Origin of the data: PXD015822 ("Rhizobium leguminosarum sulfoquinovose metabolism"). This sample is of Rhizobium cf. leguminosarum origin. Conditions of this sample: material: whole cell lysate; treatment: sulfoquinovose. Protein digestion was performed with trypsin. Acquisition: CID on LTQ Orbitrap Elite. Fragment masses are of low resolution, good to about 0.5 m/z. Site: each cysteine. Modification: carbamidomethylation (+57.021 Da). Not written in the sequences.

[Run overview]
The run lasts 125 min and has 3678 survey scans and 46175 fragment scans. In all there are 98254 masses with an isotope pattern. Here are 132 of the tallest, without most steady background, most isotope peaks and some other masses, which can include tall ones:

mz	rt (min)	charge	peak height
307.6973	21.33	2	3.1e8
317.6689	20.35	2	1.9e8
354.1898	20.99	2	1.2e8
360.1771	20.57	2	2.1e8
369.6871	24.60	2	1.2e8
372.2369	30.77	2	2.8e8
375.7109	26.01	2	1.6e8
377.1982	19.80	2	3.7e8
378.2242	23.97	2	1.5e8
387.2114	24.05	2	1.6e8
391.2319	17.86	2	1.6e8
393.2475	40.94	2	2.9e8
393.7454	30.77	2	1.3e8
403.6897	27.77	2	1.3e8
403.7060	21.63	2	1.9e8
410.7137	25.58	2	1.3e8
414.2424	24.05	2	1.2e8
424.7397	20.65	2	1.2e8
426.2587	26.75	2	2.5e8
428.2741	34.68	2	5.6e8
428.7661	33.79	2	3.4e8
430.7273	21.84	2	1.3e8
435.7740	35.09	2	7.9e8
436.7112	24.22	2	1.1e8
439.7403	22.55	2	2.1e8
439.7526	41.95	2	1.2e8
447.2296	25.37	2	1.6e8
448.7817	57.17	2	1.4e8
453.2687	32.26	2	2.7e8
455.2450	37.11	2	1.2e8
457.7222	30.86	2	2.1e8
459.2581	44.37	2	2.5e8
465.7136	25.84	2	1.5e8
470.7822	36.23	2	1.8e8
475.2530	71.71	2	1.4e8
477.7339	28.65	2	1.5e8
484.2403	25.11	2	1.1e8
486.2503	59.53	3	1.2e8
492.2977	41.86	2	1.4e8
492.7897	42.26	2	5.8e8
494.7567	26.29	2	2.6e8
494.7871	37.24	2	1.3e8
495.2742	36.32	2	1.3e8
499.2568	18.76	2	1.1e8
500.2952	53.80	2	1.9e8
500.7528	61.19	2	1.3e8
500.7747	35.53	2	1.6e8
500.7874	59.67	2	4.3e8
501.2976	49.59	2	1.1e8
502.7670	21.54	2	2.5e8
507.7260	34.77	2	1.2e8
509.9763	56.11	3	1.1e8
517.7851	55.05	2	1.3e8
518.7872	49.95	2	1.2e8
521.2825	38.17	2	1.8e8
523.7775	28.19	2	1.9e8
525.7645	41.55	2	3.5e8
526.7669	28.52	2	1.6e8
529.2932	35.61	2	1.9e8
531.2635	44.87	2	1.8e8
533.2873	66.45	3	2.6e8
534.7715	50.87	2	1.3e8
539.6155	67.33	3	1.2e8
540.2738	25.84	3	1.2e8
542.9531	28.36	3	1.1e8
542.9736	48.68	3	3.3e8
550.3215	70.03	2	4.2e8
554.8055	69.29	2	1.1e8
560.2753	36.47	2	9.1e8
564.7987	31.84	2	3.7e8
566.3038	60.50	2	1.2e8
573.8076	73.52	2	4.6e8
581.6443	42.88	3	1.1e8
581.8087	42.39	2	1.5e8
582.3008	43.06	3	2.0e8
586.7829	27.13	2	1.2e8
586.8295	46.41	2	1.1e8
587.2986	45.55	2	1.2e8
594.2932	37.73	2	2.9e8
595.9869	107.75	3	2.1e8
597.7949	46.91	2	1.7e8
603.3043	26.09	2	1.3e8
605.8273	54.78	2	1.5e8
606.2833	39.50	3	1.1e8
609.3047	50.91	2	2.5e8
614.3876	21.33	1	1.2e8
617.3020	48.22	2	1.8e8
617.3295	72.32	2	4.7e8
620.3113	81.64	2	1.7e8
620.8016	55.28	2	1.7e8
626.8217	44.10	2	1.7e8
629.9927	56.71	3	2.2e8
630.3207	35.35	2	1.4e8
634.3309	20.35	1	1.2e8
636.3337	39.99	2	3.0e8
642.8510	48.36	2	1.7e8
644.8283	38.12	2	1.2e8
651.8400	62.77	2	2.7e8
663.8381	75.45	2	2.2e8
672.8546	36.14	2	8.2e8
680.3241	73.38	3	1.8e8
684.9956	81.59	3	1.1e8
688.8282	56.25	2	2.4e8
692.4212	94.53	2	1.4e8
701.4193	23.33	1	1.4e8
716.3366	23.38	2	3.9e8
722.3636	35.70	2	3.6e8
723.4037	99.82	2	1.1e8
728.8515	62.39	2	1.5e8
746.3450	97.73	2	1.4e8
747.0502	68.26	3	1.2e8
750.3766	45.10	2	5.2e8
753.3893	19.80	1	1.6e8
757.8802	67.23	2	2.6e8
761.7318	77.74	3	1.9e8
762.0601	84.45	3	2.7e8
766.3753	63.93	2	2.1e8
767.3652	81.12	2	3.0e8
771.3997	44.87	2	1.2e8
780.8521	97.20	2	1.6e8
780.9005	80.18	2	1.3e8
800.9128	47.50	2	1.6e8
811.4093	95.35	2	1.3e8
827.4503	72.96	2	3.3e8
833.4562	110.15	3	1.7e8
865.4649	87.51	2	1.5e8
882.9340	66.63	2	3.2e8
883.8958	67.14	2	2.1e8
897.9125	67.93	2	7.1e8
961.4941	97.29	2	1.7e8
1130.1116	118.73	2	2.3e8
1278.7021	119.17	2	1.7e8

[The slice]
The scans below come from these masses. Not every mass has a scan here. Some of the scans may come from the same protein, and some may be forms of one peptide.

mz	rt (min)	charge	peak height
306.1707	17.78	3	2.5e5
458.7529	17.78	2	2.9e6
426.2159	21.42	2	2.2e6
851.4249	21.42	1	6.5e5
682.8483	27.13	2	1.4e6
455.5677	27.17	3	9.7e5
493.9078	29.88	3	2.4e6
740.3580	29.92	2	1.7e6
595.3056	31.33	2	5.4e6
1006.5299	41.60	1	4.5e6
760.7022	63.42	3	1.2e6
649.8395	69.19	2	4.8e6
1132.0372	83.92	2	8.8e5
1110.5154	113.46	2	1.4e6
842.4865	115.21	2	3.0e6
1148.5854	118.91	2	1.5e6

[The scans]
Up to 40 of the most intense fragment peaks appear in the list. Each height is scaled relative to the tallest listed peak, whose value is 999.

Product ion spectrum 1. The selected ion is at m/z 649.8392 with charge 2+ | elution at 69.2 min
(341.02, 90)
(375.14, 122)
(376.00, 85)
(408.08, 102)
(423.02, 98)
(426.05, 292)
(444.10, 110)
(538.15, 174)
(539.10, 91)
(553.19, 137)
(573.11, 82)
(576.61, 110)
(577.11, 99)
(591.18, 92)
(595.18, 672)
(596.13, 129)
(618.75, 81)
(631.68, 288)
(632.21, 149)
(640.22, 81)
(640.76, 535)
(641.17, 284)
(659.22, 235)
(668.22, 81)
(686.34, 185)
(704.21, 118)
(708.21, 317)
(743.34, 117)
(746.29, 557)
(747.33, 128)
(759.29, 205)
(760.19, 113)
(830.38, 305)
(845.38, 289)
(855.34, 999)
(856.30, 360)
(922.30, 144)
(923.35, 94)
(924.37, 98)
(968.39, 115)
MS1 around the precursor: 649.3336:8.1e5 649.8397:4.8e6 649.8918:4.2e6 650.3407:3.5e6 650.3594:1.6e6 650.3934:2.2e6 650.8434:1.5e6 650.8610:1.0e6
Candidate: AGTTIFIGDTFR (0.99)
Assignments: 423.02 [y3] | 426.05 [b5-H2O] | 444.10 [b5] | 538.15 [y4] | 573.11 [b6-H2O] | 591.18 [b6] | 595.18 [y5] | 596.13 [y5 13C] | 640.76 [parent-H2O 2+] | 686.34 [b7-H2O] | 704.21 [b7] | 708.21 [y6] | 743.34 [b8-H2O] | 855.34 [y7] | 856.30 [y7 13C] | 968.39 [y8]

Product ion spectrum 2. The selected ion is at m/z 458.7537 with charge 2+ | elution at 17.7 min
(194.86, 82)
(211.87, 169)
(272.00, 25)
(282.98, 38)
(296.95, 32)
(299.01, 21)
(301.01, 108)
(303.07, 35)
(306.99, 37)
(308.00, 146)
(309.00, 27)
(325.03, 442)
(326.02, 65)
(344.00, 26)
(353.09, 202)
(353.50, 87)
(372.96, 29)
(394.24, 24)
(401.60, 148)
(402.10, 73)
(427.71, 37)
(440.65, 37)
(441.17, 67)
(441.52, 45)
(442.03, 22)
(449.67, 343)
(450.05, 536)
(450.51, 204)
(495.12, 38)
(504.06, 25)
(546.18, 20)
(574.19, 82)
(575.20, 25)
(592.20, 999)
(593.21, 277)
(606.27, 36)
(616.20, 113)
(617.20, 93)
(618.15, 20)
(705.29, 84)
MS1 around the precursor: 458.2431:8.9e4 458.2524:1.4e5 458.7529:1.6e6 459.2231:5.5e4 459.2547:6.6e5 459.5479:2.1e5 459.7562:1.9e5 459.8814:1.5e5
Candidate: NPLPGHPGK (0.98)
Assignments: 194.86 [b2-NH3] | 211.87 [b2] | 282.98 [y3-H2O] | 301.01 [y3] | 306.99 [b3-H2O] | 308.00 [b3-NH3] | 325.03 [b3] | 353.09 [y7 2+] | 401.60 [y8 2+] | 450.05 [parent-H2O 2+] | 495.12 [y5] | 574.19 [y6-H2O] | 592.20 [y6] | 593.21 [y6 13C] | 616.20 [b6] | 705.29 [y7]

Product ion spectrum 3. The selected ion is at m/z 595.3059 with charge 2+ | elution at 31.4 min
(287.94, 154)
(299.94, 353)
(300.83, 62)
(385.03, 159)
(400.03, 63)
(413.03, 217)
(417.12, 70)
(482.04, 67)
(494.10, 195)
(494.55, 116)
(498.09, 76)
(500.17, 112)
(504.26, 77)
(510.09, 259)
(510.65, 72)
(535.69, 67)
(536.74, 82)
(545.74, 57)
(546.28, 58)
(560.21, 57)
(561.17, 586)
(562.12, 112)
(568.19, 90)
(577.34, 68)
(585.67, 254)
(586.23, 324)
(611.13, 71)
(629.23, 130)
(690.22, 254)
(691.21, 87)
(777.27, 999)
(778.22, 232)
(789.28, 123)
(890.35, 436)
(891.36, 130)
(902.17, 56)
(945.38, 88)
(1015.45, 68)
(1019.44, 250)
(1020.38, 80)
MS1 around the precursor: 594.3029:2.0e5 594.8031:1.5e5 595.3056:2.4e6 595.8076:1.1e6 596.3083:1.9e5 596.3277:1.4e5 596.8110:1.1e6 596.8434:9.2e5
Candidate: VAEISEGSELR (0.65); or VAELSEGSELR (0.30)
Mass alone cannot separate the I and L versions.
Assignments for the first candidate: 299.94 [b3] | 400.03 [y3-NH3] | 413.03 [b4] | 417.12 [y3] | 482.04 [b5-H2O] | 500.17 [b5] | 504.26 [y4] | 510.09 [y9 2+] | 536.74 [y10-H2O 2+] | 545.74 [y10 2+] | 561.17 [y5] | 562.12 [y5 13C] | 586.23 [parent-H2O 2+] | 611.13 [b6-H2O] | 629.23 [b6] | 690.22 [y6] | 691.21 [y6 13C] | 777.27 [y7] | 778.22 [y7 13C] | 890.35 [y8] | 891.36 [y8 13C] | 902.17 [b9] | 1015.45 [b10] | 1019.44 [y9] | 1020.38 [y9 13C]

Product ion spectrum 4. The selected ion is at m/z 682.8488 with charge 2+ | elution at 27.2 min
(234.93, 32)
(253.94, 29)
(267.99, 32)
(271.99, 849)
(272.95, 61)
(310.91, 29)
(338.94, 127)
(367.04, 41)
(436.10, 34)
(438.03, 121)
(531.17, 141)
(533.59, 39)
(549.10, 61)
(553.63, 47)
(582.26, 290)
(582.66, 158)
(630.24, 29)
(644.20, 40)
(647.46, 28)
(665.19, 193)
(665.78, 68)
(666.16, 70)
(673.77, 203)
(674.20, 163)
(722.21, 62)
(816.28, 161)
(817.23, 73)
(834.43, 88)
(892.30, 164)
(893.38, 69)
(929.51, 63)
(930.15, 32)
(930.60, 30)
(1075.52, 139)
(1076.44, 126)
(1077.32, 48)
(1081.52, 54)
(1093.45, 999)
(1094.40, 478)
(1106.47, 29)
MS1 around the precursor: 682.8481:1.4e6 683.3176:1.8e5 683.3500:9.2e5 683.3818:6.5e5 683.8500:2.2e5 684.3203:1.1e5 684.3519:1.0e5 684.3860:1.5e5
Candidate: NSPHITALGSDPR (0.99)
Assignments: 253.94 [y2-H2O] | 271.99 [y2] | 436.10 [b4] | 531.17 [y5 or b5-H2O] | 549.10 [b5] | 582.26 [y11 2+] | 644.20 [y6] | 673.77 [parent-H2O 2+] | 816.28 [y8] | 834.43 [b8] | 929.51 [y9] | 1075.52 [b11-H2O] | 1093.45 [b11] | 1094.40 [b11 13C]

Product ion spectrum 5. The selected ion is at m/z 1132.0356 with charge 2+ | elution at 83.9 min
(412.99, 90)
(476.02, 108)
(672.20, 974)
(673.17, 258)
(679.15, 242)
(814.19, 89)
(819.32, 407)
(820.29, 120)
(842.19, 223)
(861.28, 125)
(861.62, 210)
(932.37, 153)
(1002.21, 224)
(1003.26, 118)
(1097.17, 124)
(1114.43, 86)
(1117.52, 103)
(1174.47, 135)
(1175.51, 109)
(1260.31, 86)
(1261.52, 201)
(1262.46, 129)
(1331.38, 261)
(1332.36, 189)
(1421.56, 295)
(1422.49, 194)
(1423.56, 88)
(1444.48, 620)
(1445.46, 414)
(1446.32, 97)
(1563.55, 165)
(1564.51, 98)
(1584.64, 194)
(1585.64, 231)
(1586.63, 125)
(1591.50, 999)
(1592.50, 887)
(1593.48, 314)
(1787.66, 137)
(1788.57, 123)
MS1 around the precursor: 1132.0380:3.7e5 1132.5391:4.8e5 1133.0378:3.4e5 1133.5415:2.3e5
Candidate: (pyro)-QITSEHYCSGGGALFPVTDLK (0.99)
Assignments: 412.99 [b4] | 476.02 [y4] | 672.20 [y6] | 673.17 [y6 13C] | 679.15 [b6] | 814.19 [a7] | 819.32 [y7] | 820.29 [y7 13C] | 842.19 [b7] | 861.62 [y16 2+] | 932.37 [y8] | 1002.21 [b8] | 1003.26 [b8 13C] | 1117.52 [y11] | 1174.47 [y12] | 1175.51 [y12 13C] | 1260.31 [b12] | 1261.52 [y13] | 1262.46 [y13 13C] | 1331.38 [b13] | 1332.36 [b13 13C] | 1421.56 [y14] | 1422.49 [y14 13C] | 1444.48 [b14] | 1445.46 [b14 13C] | 1563.55 [a15] | 1584.64 [y15] | 1585.64 [y15 13C] | 1591.50 [b15] | 1592.50 [b15 13C] | 1787.66 [b17] | 1788.57 [b17 13C]

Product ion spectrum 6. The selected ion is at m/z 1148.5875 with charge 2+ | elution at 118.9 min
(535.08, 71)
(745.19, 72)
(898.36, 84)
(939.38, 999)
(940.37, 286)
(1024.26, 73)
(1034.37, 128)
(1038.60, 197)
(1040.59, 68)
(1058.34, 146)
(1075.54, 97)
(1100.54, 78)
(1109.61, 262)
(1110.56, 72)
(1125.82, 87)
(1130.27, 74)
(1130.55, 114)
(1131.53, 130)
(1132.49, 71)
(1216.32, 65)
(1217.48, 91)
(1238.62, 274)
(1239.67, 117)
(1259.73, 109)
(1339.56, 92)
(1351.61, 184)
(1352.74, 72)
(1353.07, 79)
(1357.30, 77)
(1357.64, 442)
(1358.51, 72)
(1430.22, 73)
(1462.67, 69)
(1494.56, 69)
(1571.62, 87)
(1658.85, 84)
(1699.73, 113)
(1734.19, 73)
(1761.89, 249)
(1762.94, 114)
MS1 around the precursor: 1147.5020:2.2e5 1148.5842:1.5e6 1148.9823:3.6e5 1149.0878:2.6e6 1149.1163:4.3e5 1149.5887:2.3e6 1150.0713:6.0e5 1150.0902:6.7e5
Candidate: AYN(deam)GQPSLLLEAVPIMFEFR (0.80); or other (0.20)
Assignments: 535.08 [b5] | 939.38 [y7] | 940.37 [y7 13C] | 1038.60 [y8] | 1040.59 [b10-H2O] | 1058.34 [b10] | 1109.61 [y9] | 1110.56 [y9 13C] | 1238.62 [y10] | 1239.67 [y10 13C] | 1339.56 [b13-H2O] | 1351.61 [y11] | 1352.74 [y11 13C] | 1357.64 [b13] | 1358.51 [b13 13C] | 1761.89 [y15] | 1762.94 [y15 13C]

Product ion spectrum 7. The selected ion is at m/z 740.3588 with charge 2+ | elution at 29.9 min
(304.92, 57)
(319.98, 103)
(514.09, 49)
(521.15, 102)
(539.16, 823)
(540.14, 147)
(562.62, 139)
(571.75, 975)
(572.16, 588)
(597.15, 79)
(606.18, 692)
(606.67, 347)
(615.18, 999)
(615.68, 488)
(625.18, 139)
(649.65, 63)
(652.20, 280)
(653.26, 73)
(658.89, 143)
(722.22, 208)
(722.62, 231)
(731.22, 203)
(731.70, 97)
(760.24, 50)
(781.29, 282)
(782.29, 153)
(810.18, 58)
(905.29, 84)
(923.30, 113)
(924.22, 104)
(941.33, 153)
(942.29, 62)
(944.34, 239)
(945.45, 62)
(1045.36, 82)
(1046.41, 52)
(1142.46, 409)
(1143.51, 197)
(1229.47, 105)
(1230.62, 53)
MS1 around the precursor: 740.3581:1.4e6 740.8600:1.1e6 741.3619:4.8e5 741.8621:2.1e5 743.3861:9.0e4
Candidate: YSSPTYEIPHSAK (0.99)
Assignments: 304.92 [y3] | 319.98 [b3-H2O] | 514.09 [y9-H2O 2+] | 521.15 [y5-H2O] | 539.16 [y5] | 540.14 [y5 13C] | 571.75 [y10 2+] | 606.18 [y11-H2O 2+] | 615.18 [y11 2+] | 649.65 [y12-H2O 2+] | 652.20 [y6] | 653.26 [y6 13C] | 658.89 [y12 2+] | 731.22 [parent-H2O 2+] | 781.29 [y7] | 782.29 [y7 13C] | 810.18 [b7-H2O] | 923.30 [b8-H2O] | 941.33 [b8] | 942.29 [b8 13C] | 944.34 [y8] | 945.45 [y8 13C] | 1045.36 [y9] | 1046.41 [y9 13C] | 1142.46 [y10] | 1143.51 [y10 13C] | 1229.47 [y11] | 1230.62 [y11 13C]

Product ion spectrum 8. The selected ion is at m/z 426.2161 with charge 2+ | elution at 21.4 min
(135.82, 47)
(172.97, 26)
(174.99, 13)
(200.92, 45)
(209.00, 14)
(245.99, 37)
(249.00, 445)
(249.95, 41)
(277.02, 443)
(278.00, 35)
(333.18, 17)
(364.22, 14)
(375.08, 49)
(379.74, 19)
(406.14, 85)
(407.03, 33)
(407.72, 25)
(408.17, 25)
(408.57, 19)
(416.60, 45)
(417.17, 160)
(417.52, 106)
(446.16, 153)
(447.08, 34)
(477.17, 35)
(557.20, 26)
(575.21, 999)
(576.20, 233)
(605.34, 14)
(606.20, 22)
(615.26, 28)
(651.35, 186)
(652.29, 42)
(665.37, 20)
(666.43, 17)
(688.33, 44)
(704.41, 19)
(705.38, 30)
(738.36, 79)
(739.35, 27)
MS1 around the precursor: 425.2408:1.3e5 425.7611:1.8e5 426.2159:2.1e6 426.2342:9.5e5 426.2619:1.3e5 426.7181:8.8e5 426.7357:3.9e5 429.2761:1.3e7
Candidate: YLEAEAR (0.99)
Assignments: 245.99 [y2] | 249.00 [a2] | 277.02 [b2] | 375.08 [y3] | 406.14 [b3] | 407.03 [b3 13C] | 417.17 [parent-H2O 2+] | 446.16 [y4] | 447.08 [y4 13C] | 477.17 [b4] | 557.20 [y5-H2O] | 575.21 [y5] | 576.20 [y5 13C] | 606.20 [b5] | 688.33 [y6]

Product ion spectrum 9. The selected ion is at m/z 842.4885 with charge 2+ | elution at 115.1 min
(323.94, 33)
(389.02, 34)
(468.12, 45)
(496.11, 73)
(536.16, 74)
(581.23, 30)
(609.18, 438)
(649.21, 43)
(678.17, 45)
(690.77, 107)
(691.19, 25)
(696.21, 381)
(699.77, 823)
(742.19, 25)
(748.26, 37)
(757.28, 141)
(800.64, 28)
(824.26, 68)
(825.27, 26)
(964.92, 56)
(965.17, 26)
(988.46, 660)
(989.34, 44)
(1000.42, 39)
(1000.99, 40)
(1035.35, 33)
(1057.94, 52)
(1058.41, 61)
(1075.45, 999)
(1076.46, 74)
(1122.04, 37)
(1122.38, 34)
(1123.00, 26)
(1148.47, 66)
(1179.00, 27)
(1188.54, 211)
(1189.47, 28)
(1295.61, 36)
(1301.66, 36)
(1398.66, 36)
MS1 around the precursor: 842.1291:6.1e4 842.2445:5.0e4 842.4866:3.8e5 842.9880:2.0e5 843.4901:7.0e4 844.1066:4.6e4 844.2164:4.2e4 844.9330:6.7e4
Candidate: GLDPLLSPELLFTLR (0.99)
Assignments: 389.02 [y3] | 468.12 [a5] | 496.11 [b5] | 536.16 [y4] | 581.23 [a6] | 609.18 [b6] | 649.21 [y5] | 678.17 [b7-H2O] | 690.77 [y12-H2O 2+] | 696.21 [b7] | 699.77 [y12 2+] | 748.26 [y13-H2O 2+] | 757.28 [y13 2+] | 988.46 [y8] | 989.34 [y8 13C] | 1035.35 [b10] | 1058.41 [y9-NH3] | 1075.45 [y9] | 1076.46 [y9 13C] | 1148.47 [b11] | 1188.54 [y10] | 1189.47 [y10 13C] | 1295.61 [b12] | 1301.66 [y11] | 1398.66 [y12]

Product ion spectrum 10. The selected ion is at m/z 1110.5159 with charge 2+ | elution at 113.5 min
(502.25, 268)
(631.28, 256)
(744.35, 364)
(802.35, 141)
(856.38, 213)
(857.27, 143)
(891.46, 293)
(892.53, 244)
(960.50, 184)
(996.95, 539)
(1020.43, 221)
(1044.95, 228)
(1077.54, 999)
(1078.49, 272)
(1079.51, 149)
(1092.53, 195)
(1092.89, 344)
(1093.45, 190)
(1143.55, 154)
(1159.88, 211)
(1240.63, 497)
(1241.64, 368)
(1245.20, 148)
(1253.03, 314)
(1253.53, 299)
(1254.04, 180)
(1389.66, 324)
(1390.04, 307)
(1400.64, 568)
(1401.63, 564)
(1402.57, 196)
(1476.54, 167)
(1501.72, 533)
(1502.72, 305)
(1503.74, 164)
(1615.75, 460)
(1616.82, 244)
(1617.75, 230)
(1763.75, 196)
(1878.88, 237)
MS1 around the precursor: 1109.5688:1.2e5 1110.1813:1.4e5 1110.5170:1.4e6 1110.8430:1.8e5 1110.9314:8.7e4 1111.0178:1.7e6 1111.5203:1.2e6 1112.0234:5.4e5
Candidate: EAAADFNTCYGEFLELLTR (0.99)
Assignments: 502.25 [y4] | 631.28 [y5] | 744.35 [y6] | 802.35 [b8-H2O] | 891.46 [y7] | 1020.43 [y8] | 1077.54 [y9] | 1078.49 [y9 13C] | 1143.55 [b10] | 1240.63 [y10] | 1241.64 [y10 13C] | 1400.64 [y11] | 1401.63 [y11 13C] | 1476.54 [b13] | 1501.72 [y12] | 1502.72 [y12 13C] | 1615.75 [y13] | 1616.82 [y13 13C]

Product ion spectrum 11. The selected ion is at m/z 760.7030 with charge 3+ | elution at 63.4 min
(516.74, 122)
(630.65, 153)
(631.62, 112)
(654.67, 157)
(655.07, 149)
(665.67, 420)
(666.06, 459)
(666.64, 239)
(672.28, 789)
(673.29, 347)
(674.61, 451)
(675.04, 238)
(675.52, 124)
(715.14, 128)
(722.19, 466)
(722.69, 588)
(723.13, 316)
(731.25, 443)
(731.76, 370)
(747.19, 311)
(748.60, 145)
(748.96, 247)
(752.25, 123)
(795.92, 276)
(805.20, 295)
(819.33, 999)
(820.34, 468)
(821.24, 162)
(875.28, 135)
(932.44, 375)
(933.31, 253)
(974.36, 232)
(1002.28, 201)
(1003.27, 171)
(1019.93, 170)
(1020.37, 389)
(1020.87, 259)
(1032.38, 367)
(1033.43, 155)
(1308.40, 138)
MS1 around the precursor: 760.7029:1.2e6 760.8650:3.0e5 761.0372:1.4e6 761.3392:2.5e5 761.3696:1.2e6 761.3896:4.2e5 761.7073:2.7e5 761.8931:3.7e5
Against scan 5, the neutral mass is about 17.03 Da heavier. The peaks in common include scan 5's y6, y7 and y8.
Candidate: QITSEHYCSGGGALFPVTDLK (0.90)
Assignments: 672.28 [y6] | 673.29 [y6 13C] | 674.61 [b13 2+] | 731.25 [b14 2+] | 795.92 [b15-H2O 2+] | 805.20 [b15 2+] | 819.33 [y7] | 820.34 [y7 13C] | 932.44 [y8] | 933.31 [y8 13C] | 1020.37 [y19 2+]

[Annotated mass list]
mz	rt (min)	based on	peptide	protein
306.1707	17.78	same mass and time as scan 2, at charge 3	NPLPGHPGK	Iminophenyl-pyruvate dimer synthase domain-containing protein (A0A7M3DJG2)
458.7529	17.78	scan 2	NPLPGHPGK	Iminophenyl-pyruvate dimer synthase domain-containing protein (A0A7M3DJG2)
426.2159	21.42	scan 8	YLEAEAR	Iminophenyl-pyruvate dimer synthase domain-containing protein (A0A7M3DJG2)
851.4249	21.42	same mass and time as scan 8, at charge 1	YLEAEAR	Iminophenyl-pyruvate dimer synthase domain-containing protein (A0A7M3DJG2)
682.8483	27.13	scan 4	NSPHITALGSDPR	Iminophenyl-pyruvate dimer synthase domain-containing protein (A0A7M3DJG2)
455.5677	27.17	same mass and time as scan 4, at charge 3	NSPHITALGSDPR	Iminophenyl-pyruvate dimer synthase domain-containing protein (A0A7M3DJG2)
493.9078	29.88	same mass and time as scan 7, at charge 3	YSSPTYEIPHSAK	Iminophenyl-pyruvate dimer synthase domain-containing protein (A0A7M3DJG2)
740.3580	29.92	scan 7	YSSPTYEIPHSAK	Iminophenyl-pyruvate dimer synthase domain-containing protein (A0A7M3DJG2)
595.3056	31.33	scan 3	VAEISEGSELR (I or L uncertain)	Iminophenyl-pyruvate dimer synthase domain-containing protein (A0A7M3DJG2)
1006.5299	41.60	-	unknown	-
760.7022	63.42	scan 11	QITSEHYCSGGGALFPVTDLK	Iminophenyl-pyruvate dimer synthase domain-containing protein (A0A7M3DJG2)
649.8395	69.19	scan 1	AGTTIFIGDTFR	a variant or close relative of Iminophenyl-pyruvate dimer synthase domain-containing protein (A0A7M3DJG2)
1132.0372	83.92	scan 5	(pyro)-QITSEHYCSGGGALFPVTDLK	Iminophenyl-pyruvate dimer synthase domain-containing protein (A0A7M3DJG2)
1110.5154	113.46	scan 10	EAAADFNTCYGEFLELLTR	Iminophenyl-pyruvate dimer synthase domain-containing protein (A0A7M3DJG2)
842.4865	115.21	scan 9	GLDPLLSPELLFTLR	Transporter (A0A444ILU6)
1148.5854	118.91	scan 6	AYN(deam)GQPSLLLEAVPIMFEFR (uncertain)	Iminophenyl-pyruvate dimer synthase domain-containing protein (A0A7M3DJG2), if the peptide is right

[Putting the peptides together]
- Scans 1, 2, 3, 4, 5, 7, 8, 10 and 11: 8 peptides of Iminophenyl-pyruvate dimer synthase domain-containing protein (ELH90_36060, A0A7M3DJG2, Rhizobium leguminosarum) or of its close relatives. Scan 6 may belong here too.